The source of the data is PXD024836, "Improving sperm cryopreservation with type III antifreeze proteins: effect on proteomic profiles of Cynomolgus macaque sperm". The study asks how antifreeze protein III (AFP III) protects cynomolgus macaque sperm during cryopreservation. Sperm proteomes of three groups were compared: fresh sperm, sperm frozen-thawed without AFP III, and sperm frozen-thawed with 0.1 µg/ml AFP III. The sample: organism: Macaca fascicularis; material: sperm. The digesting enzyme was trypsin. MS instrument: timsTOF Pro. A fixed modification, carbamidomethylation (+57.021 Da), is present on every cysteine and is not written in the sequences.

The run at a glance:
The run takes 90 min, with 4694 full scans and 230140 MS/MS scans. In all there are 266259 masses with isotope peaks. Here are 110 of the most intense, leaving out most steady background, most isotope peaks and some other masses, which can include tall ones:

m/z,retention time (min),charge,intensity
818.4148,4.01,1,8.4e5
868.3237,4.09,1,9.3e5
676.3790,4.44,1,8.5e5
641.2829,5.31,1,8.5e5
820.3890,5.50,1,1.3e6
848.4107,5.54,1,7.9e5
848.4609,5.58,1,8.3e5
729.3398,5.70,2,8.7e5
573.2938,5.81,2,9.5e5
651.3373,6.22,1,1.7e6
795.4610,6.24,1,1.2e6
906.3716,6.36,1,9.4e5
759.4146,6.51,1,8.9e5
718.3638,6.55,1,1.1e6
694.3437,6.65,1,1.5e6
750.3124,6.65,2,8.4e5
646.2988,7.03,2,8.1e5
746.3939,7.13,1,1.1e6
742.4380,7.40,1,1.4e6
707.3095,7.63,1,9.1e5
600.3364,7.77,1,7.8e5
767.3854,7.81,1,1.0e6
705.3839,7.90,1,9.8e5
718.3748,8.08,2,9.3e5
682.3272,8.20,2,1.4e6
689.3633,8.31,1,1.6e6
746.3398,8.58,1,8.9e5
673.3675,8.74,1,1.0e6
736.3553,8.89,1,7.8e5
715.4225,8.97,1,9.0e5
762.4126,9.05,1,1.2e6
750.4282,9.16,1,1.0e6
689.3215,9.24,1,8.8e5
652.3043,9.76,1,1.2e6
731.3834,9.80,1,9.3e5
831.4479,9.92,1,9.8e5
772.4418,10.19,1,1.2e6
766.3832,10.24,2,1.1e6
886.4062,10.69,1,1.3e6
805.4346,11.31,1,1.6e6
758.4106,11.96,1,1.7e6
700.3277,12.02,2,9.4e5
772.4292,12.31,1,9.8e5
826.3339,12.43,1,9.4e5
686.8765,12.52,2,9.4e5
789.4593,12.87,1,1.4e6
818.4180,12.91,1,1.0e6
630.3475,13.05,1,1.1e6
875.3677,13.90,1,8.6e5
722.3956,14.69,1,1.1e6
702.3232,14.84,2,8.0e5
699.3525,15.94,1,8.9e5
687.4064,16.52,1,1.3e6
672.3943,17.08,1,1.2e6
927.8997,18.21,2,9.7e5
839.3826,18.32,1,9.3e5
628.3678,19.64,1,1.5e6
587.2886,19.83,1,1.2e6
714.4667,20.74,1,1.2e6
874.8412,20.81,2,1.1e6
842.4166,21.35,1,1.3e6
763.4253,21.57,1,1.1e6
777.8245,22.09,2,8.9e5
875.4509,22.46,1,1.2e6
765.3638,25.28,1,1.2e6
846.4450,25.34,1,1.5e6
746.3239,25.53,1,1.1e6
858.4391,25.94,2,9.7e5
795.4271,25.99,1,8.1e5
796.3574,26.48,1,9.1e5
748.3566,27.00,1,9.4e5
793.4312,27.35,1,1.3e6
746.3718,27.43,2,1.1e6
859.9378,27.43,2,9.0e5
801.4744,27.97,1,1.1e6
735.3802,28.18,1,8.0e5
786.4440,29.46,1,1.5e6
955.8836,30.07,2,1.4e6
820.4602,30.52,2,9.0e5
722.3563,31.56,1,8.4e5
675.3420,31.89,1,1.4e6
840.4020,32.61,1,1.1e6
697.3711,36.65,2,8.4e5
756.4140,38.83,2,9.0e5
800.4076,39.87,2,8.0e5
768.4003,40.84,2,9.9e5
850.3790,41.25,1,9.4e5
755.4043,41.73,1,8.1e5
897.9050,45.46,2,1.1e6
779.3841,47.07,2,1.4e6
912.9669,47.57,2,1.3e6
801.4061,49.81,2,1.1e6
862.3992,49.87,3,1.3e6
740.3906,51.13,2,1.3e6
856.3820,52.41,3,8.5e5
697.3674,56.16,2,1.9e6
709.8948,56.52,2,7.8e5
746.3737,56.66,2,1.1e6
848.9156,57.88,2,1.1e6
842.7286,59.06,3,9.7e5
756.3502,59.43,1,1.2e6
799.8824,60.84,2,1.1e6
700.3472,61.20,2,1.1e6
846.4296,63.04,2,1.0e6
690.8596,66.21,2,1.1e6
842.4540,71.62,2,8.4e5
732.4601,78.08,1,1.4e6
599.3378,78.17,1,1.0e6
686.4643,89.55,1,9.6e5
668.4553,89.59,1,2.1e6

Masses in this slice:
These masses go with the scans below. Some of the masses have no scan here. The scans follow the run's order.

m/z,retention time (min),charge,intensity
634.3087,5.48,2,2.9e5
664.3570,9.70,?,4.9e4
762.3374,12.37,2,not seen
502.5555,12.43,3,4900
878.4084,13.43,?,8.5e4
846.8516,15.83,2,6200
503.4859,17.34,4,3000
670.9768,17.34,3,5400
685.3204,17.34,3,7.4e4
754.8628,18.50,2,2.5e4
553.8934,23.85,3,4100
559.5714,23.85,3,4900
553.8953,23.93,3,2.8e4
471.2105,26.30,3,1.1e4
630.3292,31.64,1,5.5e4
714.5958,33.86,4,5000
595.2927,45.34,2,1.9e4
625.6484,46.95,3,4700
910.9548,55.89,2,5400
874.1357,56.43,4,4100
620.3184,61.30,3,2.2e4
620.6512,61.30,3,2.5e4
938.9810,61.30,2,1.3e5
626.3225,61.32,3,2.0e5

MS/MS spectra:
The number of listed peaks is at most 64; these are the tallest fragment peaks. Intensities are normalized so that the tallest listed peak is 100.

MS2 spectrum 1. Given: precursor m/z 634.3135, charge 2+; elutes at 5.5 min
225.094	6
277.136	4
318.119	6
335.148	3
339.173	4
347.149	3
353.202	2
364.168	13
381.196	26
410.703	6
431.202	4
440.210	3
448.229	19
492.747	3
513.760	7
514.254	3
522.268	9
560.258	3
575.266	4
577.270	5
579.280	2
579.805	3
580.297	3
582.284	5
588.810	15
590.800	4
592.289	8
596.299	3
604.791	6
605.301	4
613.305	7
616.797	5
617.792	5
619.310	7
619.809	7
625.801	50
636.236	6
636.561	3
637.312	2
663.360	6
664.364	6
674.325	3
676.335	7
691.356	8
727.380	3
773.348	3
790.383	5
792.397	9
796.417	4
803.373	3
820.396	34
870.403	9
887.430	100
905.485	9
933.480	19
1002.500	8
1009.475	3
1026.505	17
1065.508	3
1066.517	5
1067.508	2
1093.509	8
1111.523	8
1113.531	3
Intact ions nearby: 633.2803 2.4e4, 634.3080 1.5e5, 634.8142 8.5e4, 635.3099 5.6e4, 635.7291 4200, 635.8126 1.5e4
Assignment: SHRPNVELCR
Match confidence: 99%
Annotated peaks: 887.430 y7, 625.801 precursor-NH3^2+, 820.396 b7, 381.196 b3, 933.480 b8, 448.229 y3, 1026.505 y8-NH3, 364.168 b3-NH3, 905.485 a8, 870.403 y7-NH3, 792.397 a7, 522.268 y8^2+, 592.289 b5, 691.356 b6, 1093.509 b9, 676.335 y5, 513.760 y8-NH3^2+, 318.119 y2-NH3, 410.703 b7^2+, 225.094 b2, 663.360 a6, 577.270 y4, 790.383 y6, 582.284 y9-NH3^2+, 431.202 y3-NH3, 590.800 y9^2+, 575.266 b5-NH3, 440.210 int. PNVE, 335.148 y2, 674.325 b6-NH3, 1065.508 a9, 773.348 y6-NH3, 803.373 b7-NH3, 353.202 a3

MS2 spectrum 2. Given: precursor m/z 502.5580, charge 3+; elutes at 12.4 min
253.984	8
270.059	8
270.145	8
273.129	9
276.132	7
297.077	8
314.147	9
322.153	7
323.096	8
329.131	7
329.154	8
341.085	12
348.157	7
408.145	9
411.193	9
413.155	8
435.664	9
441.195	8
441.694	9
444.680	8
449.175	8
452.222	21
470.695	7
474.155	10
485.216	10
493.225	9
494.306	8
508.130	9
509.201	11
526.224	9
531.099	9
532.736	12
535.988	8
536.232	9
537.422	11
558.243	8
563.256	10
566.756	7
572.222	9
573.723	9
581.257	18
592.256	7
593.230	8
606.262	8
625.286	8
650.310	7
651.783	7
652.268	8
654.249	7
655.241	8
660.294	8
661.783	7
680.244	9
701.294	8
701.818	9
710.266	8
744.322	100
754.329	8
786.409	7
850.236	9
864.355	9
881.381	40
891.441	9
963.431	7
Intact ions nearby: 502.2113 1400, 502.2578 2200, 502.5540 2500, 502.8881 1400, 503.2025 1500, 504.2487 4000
Assignment: DVT[-18.0106]NNVHYENYR
Match confidence: 25%
Alternative assignments: D[-18.0106]VTNNVHYENYR (prob. 15%); something unlisted (prob. 60%)
Localization is not certain.
Annotated peaks (top candidate): 744.322 y5, 881.381 y6, 452.222 y3, 581.257 y4, 509.201 b5-NH3, 563.256 y4-H2O, 864.355 y6-NH3, 411.193 int. VT[-18.0106]NN, 526.224 b5, 270.145 a3, 625.286 b6, 441.195 y6^2+, 963.431 y7-NH3

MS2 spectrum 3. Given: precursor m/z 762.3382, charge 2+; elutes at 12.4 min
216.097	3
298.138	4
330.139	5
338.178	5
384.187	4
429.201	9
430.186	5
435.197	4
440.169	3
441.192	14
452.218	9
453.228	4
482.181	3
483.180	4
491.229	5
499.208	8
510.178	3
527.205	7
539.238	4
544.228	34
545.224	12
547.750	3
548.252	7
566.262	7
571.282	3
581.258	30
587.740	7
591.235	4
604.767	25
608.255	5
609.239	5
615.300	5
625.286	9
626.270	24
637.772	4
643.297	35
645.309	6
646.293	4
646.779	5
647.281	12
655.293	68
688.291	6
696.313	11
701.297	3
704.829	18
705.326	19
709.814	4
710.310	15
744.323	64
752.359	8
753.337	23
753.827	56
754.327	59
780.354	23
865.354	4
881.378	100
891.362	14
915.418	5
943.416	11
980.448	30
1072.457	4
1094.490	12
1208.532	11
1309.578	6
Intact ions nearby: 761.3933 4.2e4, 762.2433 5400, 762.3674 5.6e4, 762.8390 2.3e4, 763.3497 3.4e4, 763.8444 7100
Assignment: DVTNNVHYENYR
Match confidence: 99%
Annotated peaks: 881.378 y6, 655.293 y10^2+, 744.323 y5, 754.327 precursor-NH3^2+ 13C, 753.827 precursor-NH3^2+, 643.297 b6, 544.228 b5, 581.258 y4, 980.448 y7, 604.767 y9^2+, 626.270 b6-NH3, 780.354 b7, 753.337 precursor-H2O^2+, 705.326 y11^2+ 13C, 704.829 y11^2+, 441.192 y6^2+, 1094.490 y8, 943.416 b8, 1208.532 y9, 696.313 y11-NH3^2+, 452.218 y3, 625.286 b6-H2O, 429.201 int. VTNN, 752.359 a7, 527.205 b5-NH3, 1309.578 y10, 338.178 y2, 646.779 y10-NH3^2+, 330.139 int. TNN, 615.300 a6, 430.186 b4, 915.418 a8, 1072.457 b9, 298.138 b3-H2O, 646.293 y10-H2O^2+, 435.197 y3-NH3, 539.238 y8-NH3^2+, 547.750 y8^2+, 216.097 int. TN

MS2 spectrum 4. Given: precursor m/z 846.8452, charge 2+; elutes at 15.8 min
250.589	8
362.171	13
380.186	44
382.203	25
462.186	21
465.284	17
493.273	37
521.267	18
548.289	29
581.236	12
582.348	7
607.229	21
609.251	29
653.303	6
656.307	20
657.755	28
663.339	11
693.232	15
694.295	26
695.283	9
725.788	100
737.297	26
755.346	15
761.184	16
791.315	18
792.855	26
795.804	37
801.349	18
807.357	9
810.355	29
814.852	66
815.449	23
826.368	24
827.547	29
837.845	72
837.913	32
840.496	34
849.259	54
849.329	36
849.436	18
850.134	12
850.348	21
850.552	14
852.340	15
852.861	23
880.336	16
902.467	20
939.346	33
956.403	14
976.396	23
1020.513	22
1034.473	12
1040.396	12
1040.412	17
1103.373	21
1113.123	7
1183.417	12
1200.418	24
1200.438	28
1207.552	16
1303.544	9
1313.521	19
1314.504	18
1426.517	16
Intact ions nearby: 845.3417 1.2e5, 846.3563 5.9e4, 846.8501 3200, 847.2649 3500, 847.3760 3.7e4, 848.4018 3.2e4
Assignment: IEHICTSDNWM[+15.9949]DR
Match confidence: 99%
Annotated peaks: 725.788 y11^2+, 837.845 precursor-H2O^2+, 814.852 precursor-CH4SO^2+, 380.186 b3, 493.273 b4, 939.346 y7, 1200.438 y9, 737.297 y5, 1313.521 y10, 1040.412 y8, 852.340 y6, 956.403 b8, 1183.417 y9-NH3, 653.303 b5

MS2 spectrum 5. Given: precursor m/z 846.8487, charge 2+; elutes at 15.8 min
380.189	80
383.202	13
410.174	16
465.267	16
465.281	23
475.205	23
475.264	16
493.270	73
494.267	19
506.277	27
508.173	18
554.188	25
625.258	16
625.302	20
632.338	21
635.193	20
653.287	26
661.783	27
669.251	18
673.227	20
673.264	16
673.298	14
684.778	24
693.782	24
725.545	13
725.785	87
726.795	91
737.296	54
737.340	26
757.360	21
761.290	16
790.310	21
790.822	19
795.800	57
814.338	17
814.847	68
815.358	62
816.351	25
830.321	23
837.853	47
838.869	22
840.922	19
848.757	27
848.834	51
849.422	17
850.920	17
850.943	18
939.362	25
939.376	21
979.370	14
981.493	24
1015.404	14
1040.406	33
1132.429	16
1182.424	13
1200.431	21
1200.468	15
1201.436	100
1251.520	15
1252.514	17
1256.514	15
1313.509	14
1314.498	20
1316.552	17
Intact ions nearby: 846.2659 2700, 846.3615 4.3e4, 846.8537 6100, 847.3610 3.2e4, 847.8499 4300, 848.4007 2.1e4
The same precursor as scan 4 and at about the same time. Shared peaks include that scan's b3, b4, y5, y7, y8, y9, y10 and y11^2+.
Assignment: IEHICTSDNWM[+15.9949]DR
Match confidence: 99%
Annotated peaks: 725.785 y11^2+, 380.189 b3, 493.270 b4, 814.847 precursor-CH4SO^2+, 737.296 y5, 837.853 precursor-H2O^2+, 1040.406 y8, 939.362 y7, 465.281 a4, 790.310 y12^2+, 1200.431 y9, 475.264 b4-H2O, 1256.514 b10, 1313.509 y10, 673.298 y5-CH4SO, 1182.424 y9-H2O

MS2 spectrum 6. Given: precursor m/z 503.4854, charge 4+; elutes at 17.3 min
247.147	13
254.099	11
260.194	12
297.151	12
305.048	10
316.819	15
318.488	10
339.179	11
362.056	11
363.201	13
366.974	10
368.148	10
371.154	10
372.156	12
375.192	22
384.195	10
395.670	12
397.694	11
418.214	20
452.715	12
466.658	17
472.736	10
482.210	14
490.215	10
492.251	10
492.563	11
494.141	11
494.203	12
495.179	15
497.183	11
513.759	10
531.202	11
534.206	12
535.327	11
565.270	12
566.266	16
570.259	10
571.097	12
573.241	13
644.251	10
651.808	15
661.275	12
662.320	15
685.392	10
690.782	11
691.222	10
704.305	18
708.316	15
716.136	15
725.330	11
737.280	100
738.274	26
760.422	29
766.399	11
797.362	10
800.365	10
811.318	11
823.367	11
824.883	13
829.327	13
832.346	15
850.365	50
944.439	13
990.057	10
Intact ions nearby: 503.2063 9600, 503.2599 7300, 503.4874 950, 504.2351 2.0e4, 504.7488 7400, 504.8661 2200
Assignment: AKYPHDVVNHLSCDEAR
Match confidence: 90%
Annotated peaks: 737.280 y6, 850.365 y7, 375.192 y3, 832.346 y7-H2O, 662.320 int. PHDVVN, 824.883 y14^2+, 363.201 b3, 397.694 b7-NH3^2+, 490.215 y4

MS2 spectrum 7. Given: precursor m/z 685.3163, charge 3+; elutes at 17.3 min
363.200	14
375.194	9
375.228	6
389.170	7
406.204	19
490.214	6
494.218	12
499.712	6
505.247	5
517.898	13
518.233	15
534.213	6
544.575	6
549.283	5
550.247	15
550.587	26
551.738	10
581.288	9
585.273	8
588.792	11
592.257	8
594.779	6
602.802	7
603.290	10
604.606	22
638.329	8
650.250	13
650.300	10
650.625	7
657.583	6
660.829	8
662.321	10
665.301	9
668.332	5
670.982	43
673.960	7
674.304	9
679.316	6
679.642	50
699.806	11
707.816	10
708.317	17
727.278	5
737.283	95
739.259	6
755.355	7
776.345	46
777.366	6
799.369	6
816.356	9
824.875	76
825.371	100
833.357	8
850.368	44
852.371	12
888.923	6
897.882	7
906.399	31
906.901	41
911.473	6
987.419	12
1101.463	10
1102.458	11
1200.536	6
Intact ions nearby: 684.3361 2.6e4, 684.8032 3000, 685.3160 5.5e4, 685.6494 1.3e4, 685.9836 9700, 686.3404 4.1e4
Against scan 6, the neutral mass is about 43.01 Da heavier. Shared peaks include that scan's y3, y4, y6, y7 and y14^2+.
Assignment: AK[+43.0058]YPHDVVNHLSCDEAR
Match confidence: 75%
Alternative assignments: [+43.0058]-AKYPHDVVNHLSCDEAR (prob. 10%); something unlisted (prob. 15%)
Localization is not certain.
Annotated peaks (top candidate): 825.371 y14^2+ 13C, 737.283 y6, 824.875 y14^2+, 679.642 precursor-NH3^3+, 776.345 y13^2+, 850.368 y7, 906.901 y15^2+ 13C, 906.399 y15^2+, 550.587 y14^3+ 13C, 604.606 y15^3+, 406.204 b3, 708.317 y12^2+ 13C, 550.247 y14^3+, 650.250 y5, 987.419 y8, 494.218 y8^2+, 1102.458 y9 13C, 707.816 y12^2+, 650.300 y11^2+, 662.321 int. PHDVVN, 1101.463 y9, 816.356 y14-NH3^2+, 375.194 y3, 592.257 y10-NH3^2+, 755.355 b6, 602.802 b10^2+, 897.882 y15-NH3^2+, 490.214 y4, 679.316 precursor-H2O^3+, 1200.536 y10

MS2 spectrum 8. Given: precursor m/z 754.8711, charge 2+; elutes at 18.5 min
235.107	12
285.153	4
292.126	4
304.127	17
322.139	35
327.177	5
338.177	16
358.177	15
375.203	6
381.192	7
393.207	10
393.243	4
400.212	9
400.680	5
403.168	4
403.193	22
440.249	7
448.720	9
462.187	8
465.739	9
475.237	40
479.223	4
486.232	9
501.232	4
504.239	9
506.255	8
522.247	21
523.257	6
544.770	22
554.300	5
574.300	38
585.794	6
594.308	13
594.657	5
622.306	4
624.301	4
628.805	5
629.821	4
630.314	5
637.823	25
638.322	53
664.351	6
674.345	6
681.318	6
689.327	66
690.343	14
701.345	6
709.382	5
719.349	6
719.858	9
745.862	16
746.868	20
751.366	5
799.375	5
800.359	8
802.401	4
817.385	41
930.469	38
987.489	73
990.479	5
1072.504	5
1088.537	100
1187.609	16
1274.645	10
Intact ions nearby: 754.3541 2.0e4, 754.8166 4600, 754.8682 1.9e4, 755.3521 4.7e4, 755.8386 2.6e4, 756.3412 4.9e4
Assignment: AYSVTGLQDVHYR
Match confidence: 99%
Annotated peaks: 1088.537 y9, 987.489 y8, 689.327 y5, 817.385 y6, 475.237 y3, 574.300 y4, 930.469 y7, 322.139 b3, 637.823 y11^2+, 544.770 y9^2+, 403.193 b4-H2O, 522.247 b5, 304.127 b3-H2O, 338.177 y2, 745.862 precursor-H2O^2+, 1187.609 y10, 594.308 y10^2+, 235.107 b2, 1274.645 y11, 465.739 y7^2+, 400.212 int. TGLQ, 504.239 b5-H2O, 800.359 y6-NH3, 585.794 y10-NH3^2+, 719.349 y12^2+, 674.345 b7-H2O, 799.375 y6-H2O, 628.805 y11-H2O^2+, 400.680 y6-NH3^2+, 802.401 b8-H2O

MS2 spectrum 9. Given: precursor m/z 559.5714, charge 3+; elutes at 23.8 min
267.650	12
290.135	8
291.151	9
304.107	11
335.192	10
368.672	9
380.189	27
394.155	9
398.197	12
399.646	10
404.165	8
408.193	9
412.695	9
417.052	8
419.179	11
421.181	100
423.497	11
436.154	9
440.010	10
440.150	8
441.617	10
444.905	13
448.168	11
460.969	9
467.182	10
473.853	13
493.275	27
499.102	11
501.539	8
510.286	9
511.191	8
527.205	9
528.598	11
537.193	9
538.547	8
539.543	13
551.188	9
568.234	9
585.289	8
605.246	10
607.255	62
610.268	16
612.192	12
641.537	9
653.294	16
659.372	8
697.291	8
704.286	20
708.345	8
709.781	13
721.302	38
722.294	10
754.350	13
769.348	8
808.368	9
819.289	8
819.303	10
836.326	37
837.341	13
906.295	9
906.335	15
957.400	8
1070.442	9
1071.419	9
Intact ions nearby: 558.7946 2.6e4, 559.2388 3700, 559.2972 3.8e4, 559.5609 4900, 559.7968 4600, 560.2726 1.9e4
Relative to scan 4, this peptide measures about 15.98 Da lighter. Shared peaks include that scan's b3, b4 and b5. Moved by the same mass: scan 4's y5 to 721.302.
Assignment: IEHICTSDNWMDR
Match confidence: 99%
Annotated peaks: 421.181 y3, 607.255 y4, 721.302 y5, 836.326 y6, 380.189 b3, 493.275 b4, 704.286 y5-NH3, 653.294 b5, 906.335 y7-NH3, 754.350 b6, 819.303 y6-NH3, 527.205 b9-NH3^2+, 1070.442 b9, 368.672 b6-H2O^2+

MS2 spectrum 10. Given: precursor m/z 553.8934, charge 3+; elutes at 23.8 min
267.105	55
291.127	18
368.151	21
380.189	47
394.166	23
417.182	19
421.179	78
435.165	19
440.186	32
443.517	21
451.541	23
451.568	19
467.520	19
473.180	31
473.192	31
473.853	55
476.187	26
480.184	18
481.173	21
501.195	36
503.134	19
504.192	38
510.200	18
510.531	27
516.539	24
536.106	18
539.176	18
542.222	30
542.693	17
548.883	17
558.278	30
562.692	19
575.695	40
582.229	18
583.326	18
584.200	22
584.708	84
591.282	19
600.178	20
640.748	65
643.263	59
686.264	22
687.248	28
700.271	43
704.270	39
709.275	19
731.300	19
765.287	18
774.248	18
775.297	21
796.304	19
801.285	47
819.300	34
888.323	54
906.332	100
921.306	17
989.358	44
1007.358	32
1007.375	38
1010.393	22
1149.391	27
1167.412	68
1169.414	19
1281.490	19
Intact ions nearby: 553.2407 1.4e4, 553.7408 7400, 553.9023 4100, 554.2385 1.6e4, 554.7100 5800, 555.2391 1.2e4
Relative to scan 9, this peptide measures about 17.03 Da lighter. The peaks in common include that scan's b3 and y3. Shifted by that mass: scan 9's y5 to 704.270, y6 to 819.300.
Assignment: IEHICTSDN[-17.0265]WMDR
Match confidence: 75%
Alternative assignments: something unlisted (prob. 25%)
Annotated peaks: 906.332 y7, 421.179 y3, 1167.412 y9, 640.748 y10^2+, 267.105 int. EH, 888.323 y7-H2O, 380.189 b3, 801.285 y6-H2O, 989.358 y8-H2O, 700.271 y11-H2O^2+, 575.695 y9-NH3^2+, 704.270 y5, 1007.375 y8, 504.192 y8^2+, 819.300 y6, 687.248 y5-NH3, 1149.391 y9-H2O, 686.264 y5-H2O, 584.200 y9^2+, 709.275 y11^2+, 765.287 y12-NH3^2+

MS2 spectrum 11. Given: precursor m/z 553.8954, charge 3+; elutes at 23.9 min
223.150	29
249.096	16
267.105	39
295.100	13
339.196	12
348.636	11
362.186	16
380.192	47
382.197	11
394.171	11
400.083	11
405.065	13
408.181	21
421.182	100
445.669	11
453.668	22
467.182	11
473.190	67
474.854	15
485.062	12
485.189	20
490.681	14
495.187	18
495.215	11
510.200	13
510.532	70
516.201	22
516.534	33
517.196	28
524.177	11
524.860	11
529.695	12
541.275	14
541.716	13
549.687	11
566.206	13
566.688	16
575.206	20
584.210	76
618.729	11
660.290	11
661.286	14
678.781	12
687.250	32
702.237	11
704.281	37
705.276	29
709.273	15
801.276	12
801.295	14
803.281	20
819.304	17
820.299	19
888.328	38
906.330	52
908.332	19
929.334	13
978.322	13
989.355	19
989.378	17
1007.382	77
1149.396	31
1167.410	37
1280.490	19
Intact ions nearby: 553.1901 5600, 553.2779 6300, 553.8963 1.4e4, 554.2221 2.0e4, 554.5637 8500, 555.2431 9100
Compared with scan 9, this peptide measures about 17.03 Da lighter. Recurring here: scan 9's b3 and y3. Shifted by that mass: that scan's y5 to 704.281, y6 to 819.304.
Assignment: IEHICTSDN[-17.0265]WMDR
Match confidence: 75%
Alternative assignments: something unlisted (prob. 25%)
Annotated peaks: 421.182 y3, 1007.382 y8, 584.210 y9^2+, 473.190 y11^3+, 906.330 y7, 380.192 b3, 267.105 int. EH, 888.328 y7-H2O, 1167.410 y9, 704.281 y5, 516.534 y12^3+ 13C, 687.250 y5-NH3, 1149.396 y9-H2O, 453.668 y7^2+, 516.201 y12^3+, 575.206 y9-H2O^2+, 1280.490 y10, 495.187 y8-H2O^2+, 989.378 y8-H2O, 819.304 y6, 249.096 int. EH-H2O, 362.186 b3-H2O, 709.273 y11^2+, 801.295 y6-H2O

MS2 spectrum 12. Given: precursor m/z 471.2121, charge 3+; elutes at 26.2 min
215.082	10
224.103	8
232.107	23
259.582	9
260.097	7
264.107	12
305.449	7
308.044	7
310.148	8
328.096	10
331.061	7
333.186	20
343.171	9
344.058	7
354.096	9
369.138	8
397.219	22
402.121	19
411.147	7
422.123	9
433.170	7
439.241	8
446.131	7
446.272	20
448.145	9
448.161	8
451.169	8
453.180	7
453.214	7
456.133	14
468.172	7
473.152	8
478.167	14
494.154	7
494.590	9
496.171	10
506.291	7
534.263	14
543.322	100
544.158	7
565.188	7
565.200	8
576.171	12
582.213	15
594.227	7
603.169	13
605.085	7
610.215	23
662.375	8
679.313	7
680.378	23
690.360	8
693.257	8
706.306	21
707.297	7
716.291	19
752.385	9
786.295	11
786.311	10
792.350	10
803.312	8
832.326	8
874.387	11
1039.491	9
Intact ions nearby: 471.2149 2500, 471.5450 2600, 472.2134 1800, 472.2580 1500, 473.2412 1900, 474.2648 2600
Assignment: CVNGDDAHPLWK
Match confidence: 60%
Alternative assignments: something unlisted (prob. 40%)
Annotated peaks: 543.322 y4, 232.107 a2, 680.378 y5, 333.186 y2, 446.272 y3

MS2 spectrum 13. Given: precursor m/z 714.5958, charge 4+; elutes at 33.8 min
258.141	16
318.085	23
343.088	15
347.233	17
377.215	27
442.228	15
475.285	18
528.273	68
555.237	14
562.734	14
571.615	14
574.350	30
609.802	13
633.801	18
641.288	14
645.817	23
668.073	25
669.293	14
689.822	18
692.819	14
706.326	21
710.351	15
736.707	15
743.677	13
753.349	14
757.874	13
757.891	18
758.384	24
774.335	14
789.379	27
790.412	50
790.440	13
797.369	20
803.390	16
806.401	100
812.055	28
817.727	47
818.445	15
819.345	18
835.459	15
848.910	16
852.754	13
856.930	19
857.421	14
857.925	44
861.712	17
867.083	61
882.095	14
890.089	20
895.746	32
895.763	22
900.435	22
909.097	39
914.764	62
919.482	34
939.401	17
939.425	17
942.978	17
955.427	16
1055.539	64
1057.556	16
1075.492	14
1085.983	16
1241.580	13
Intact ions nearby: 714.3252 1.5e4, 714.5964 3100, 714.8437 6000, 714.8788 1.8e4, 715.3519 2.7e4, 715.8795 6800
Assignment: LGSFSDDLHK[+43.0058]TPGPAAYHQTDVQVTK
Match confidence: 70%
Alternative assignments: something unlisted (prob. 30%)
Annotated peaks: 806.401 y15^2+, 528.273 y9^2+, 1055.539 y9, 914.764 y25^3+, 817.727 y22^3+, 574.350 y5, 895.763 y24^3+, 856.930 y16^2+, 757.891 y14^2+, 475.285 y4, 347.233 y3, 258.141 b3, 442.228 int. DVQV, 710.351 precursor-NH3^4+, 1075.492 b20-NH3^2+, 571.615 y16^3+, 609.802 y10^2+, 790.440 y7

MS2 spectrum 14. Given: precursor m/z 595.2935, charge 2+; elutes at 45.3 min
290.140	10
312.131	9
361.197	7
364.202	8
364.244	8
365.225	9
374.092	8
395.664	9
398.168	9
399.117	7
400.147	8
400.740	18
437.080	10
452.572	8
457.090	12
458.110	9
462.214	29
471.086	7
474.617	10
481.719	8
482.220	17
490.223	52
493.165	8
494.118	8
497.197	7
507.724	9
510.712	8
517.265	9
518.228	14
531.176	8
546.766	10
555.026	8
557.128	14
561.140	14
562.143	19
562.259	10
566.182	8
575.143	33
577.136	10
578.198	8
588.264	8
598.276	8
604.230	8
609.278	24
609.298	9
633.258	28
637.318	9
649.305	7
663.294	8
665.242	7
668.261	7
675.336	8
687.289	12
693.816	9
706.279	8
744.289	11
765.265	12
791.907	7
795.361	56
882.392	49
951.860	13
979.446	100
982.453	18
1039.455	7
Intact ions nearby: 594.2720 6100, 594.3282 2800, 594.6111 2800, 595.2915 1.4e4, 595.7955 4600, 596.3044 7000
Assignment: PLPSWFDEAK
Match confidence: 99%
Annotated peaks: 979.446 y8, 795.361 y6, 490.223 y8^2+, 882.392 y7, 462.214 y4, 633.258 int. PSWFD, 609.278 y5, 546.766 y9^2+, 481.719 y8-NH3^2+

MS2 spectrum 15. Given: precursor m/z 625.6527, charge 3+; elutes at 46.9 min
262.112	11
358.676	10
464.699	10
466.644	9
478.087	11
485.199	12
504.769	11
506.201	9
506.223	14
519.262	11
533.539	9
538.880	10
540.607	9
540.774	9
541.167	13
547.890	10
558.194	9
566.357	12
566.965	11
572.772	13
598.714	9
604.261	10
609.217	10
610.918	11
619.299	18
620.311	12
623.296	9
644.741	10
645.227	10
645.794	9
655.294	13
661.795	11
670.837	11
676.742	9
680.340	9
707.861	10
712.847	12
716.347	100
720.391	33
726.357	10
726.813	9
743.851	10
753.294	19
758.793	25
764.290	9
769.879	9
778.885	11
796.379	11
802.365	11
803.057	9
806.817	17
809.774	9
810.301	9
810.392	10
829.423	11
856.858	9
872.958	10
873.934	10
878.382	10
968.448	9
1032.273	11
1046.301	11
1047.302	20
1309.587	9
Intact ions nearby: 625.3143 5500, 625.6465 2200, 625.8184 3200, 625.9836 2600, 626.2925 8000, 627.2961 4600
Assignment: unknown

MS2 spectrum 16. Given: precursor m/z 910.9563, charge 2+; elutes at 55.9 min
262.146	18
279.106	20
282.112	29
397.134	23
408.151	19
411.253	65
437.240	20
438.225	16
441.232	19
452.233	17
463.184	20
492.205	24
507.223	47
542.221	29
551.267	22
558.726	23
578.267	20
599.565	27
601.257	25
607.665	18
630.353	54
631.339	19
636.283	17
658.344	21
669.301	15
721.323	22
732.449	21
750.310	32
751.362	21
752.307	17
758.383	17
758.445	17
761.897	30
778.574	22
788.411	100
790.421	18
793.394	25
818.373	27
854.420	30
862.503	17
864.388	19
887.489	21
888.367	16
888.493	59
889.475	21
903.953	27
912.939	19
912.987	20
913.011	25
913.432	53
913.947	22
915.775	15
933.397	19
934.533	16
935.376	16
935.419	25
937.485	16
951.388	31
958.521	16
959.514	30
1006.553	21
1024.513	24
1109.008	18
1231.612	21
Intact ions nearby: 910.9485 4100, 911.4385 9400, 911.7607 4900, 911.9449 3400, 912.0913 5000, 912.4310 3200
Assignment: MFEVQDLAVASPATVSR
Match confidence: 99%
Annotated peaks: 788.411 y8, 630.353 y6, 507.223 b4, 750.310 b6, 887.489 y9, 408.151 b3, 262.146 y2, 958.521 y10

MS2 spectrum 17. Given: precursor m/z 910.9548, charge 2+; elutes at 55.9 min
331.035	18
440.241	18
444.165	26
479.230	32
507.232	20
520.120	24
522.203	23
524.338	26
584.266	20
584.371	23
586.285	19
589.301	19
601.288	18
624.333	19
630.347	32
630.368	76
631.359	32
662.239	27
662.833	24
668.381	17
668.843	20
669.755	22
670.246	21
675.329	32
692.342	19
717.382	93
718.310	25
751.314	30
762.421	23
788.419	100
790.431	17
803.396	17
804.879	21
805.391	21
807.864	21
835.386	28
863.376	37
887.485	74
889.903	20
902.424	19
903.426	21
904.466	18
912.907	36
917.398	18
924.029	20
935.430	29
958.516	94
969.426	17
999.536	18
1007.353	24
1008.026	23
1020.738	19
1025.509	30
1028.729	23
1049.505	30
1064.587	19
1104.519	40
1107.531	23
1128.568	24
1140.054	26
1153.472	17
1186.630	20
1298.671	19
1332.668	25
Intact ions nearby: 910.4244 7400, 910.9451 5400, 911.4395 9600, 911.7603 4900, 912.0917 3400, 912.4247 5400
The same precursor as scan 16 and at about the same time. Recurring here: that scan's b4, y6, y8, y9 and y10.
Assignment: MFEVQDLAVASPATVSR
Match confidence: 90%
Annotated peaks: 788.419 y8, 958.516 y10, 717.382 y7, 887.485 y9, 1104.519 b10, 863.376 b7, 479.230 a4, 630.347 y6, 507.232 b4, 1186.630 y12, 902.424 precursor-NH3^2+, 917.398 b8-NH3

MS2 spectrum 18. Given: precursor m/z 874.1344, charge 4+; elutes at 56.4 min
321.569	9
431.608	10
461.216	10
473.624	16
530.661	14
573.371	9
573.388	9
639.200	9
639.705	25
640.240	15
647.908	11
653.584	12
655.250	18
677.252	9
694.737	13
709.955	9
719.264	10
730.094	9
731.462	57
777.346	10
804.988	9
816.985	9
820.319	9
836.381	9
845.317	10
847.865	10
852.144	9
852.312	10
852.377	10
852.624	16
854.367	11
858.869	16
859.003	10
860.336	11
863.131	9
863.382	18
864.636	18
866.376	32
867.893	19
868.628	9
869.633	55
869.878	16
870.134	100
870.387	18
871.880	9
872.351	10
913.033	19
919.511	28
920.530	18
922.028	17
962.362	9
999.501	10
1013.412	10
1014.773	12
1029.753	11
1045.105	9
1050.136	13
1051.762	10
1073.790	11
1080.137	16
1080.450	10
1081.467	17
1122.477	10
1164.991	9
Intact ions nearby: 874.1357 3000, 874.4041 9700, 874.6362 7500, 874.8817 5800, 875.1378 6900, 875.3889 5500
Assignment: unknown

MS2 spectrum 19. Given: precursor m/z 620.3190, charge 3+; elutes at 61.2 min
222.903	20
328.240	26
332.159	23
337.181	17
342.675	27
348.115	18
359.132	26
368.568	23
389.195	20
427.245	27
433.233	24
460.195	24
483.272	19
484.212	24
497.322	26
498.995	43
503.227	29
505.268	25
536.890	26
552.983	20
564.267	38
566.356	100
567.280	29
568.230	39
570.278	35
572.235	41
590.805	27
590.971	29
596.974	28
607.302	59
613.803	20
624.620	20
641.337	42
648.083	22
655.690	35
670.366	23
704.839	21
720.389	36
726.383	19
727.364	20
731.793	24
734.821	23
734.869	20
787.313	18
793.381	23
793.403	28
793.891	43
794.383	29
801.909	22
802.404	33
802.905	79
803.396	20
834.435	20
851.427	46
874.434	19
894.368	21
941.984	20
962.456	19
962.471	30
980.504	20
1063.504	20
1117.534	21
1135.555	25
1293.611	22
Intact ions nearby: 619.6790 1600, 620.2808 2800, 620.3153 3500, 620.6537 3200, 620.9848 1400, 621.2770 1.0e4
Assignment: AGKPVICAT[-18.0106]QMLESMIK
Match confidence: 40%
Alternative assignments: something unlisted (prob. 60%)
Annotated peaks: 566.356 b6, 607.302 y5, 851.427 y7, 720.389 y6, 570.278 b11^2+, 802.404 y14^2+ 13C, 962.471 y8-NH3, 567.280 y10^2+, 793.403 y14-NH3^2+, 332.159 int. SMI, 801.909 y14^2+, 1293.611 y11, 734.869 b14^2+, 726.383 b7, 348.115 int. ESM, 337.181 b4-NH3

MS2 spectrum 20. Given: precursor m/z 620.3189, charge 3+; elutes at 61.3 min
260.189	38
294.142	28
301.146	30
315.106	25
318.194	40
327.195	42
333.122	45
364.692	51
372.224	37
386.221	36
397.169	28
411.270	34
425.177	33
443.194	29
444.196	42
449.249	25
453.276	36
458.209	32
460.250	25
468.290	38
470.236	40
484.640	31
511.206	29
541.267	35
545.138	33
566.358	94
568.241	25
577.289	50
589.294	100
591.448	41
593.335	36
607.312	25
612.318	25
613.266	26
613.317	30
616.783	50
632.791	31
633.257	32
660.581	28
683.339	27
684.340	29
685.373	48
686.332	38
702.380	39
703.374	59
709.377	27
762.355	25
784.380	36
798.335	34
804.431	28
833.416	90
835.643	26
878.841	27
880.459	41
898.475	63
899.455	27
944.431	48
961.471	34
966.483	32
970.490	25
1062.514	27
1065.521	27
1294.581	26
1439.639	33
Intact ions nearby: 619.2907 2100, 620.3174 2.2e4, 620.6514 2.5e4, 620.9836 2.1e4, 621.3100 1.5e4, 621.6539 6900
Assignment: AGKPVICATQMLES[-18.0106]MIK
Match confidence: 80%
Alternative assignments: AGKPVICATQMLE[-18.0106]SMIK (prob. 5%); something unlisted (prob. 15%)
Localization is not certain.
Annotated peaks (top candidate): 589.294 y5, 566.358 b6, 833.416 y7, 898.475 b9, 880.459 b9-H2O, 470.236 int. PVIC, 702.380 y6, 260.189 y2, 453.276 b5, 961.471 y8, 301.146 int. ATQ, 1062.514 y9, 460.250 y4

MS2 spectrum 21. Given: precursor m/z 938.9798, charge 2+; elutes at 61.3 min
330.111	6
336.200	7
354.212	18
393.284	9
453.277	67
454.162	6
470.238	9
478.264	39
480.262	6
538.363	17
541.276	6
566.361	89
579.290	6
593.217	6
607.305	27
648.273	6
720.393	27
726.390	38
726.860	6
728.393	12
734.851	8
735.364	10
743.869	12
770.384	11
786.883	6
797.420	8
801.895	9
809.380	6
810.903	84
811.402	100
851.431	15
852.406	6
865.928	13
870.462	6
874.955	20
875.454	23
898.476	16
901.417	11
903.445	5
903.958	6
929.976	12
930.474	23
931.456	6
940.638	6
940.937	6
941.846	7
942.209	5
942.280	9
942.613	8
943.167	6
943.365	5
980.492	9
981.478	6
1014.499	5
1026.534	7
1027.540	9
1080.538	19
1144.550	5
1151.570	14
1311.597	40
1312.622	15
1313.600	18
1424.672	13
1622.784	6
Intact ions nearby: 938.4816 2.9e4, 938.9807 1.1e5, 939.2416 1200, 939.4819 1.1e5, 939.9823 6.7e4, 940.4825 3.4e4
Assignment: AGKPVICATQMLESMIK
Match confidence: 99%
Annotated peaks: 811.402 y14^2+ 13C, 566.361 b6, 810.903 y14^2+, 453.277 b5, 1311.597 y11, 478.264 y4, 726.390 b7, 720.393 y6, 607.305 y5, 875.454 y15^2+ 13C, 930.474 precursor-NH3^2+, 874.955 y15^2+, 1080.538 y9, 354.212 b4, 538.363 a6, 898.476 b9, 851.431 y7, 1151.570 y10, 1424.672 y12, 865.928 b16^2+, 743.869 b14^2+, 929.976 precursor-H2O^2+, 735.364 b14-NH3^2+, 1027.540 b10 13C, 470.238 int. PVIC, 801.895 y14-H2O^2+, 797.420 b8, 734.851 b14-H2O^2+, 1026.534 b10, 336.200 b4-H2O, 579.290 b11^2+, 541.276 int. PVICA, 809.380 b15^2+, 903.445 y16^2+

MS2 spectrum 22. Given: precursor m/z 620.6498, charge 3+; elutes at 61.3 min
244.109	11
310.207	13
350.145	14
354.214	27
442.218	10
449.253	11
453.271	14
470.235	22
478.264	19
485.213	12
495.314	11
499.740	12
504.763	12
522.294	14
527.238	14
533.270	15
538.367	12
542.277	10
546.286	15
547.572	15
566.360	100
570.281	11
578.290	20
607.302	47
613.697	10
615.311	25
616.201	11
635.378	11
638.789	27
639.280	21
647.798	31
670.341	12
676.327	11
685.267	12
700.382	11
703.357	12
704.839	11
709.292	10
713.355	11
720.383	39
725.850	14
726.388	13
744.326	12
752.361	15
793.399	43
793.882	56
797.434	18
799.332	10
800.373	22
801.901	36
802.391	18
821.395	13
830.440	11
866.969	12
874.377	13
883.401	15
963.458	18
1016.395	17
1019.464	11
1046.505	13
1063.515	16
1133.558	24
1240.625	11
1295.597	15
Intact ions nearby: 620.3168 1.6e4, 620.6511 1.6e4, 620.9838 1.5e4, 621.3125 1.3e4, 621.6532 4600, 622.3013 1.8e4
Compared with scan 21, this peptide measures about 17.02 Da lighter. Recurring here: scan 21's b4, b5, b6, b7, b8, y4, y5 and y6. Moved by the same mass, divided by the ion's charge: that scan's y9 to 1063.515, y14^2+ to 802.391.
Assignment: AGKPVICATQ[-17.0265]MLESMIK
Match confidence: 70%
Alternative assignments: something unlisted (prob. 30%)
Annotated peaks: 566.360 b6, 793.882 y14-NH3^2+, 607.302 y5, 793.399 y14-H2O^2+, 720.383 y6, 647.798 y11^2+, 354.214 b4, 638.789 y11-H2O^2+, 470.235 int. PVIC, 639.280 y11-NH3^2+, 478.264 y4, 802.391 y14^2+, 797.434 b8, 1063.515 y9, 453.271 b5, 310.207 int. PVI, 1046.505 y9-NH3, 726.388 b7, 538.367 a6, 703.357 y6-NH3

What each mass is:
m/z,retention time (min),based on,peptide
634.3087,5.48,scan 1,SHRPNVELCR
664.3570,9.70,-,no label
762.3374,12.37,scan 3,DVTNNVHYENYR
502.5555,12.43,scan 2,DVT[-18.0106]NNVHYENYR (only a guess)
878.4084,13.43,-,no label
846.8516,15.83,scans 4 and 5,IEHICTSDNWM[+15.9949]DR
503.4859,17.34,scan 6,AKYPHDVVNHLSCDEAR
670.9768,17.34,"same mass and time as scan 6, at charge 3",AKYPHDVVNHLSCDEAR
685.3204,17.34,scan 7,AK[+43.0058]YPHDVVNHLSCDEAR (site uncertain)
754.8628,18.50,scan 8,AYSVTGLQDVHYR
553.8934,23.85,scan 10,IEHICTSDN[-17.0265]WMDR (uncertain)
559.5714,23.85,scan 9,IEHICTSDNWMDR
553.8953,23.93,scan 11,IEHICTSDN[-17.0265]WMDR (uncertain)
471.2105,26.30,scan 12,CVNGDDAHPLWK (uncertain)
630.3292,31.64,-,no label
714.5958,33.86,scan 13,LGSFSDDLHK[+43.0058]TPGPAAYHQTDVQVTK (uncertain)
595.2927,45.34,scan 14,PLPSWFDEAK
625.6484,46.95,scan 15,no label
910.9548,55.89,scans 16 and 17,MFEVQDLAVASPATVSR
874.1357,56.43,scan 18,no label
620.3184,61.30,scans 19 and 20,AGKPVICATQMLES[-18.0106]MIK (site uncertain)
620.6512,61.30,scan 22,AGKPVICATQ[-17.0265]MLESMIK (uncertain)
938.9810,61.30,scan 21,AGKPVICATQMLESMIK
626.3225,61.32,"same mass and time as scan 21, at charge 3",AGKPVICATQMLESMIK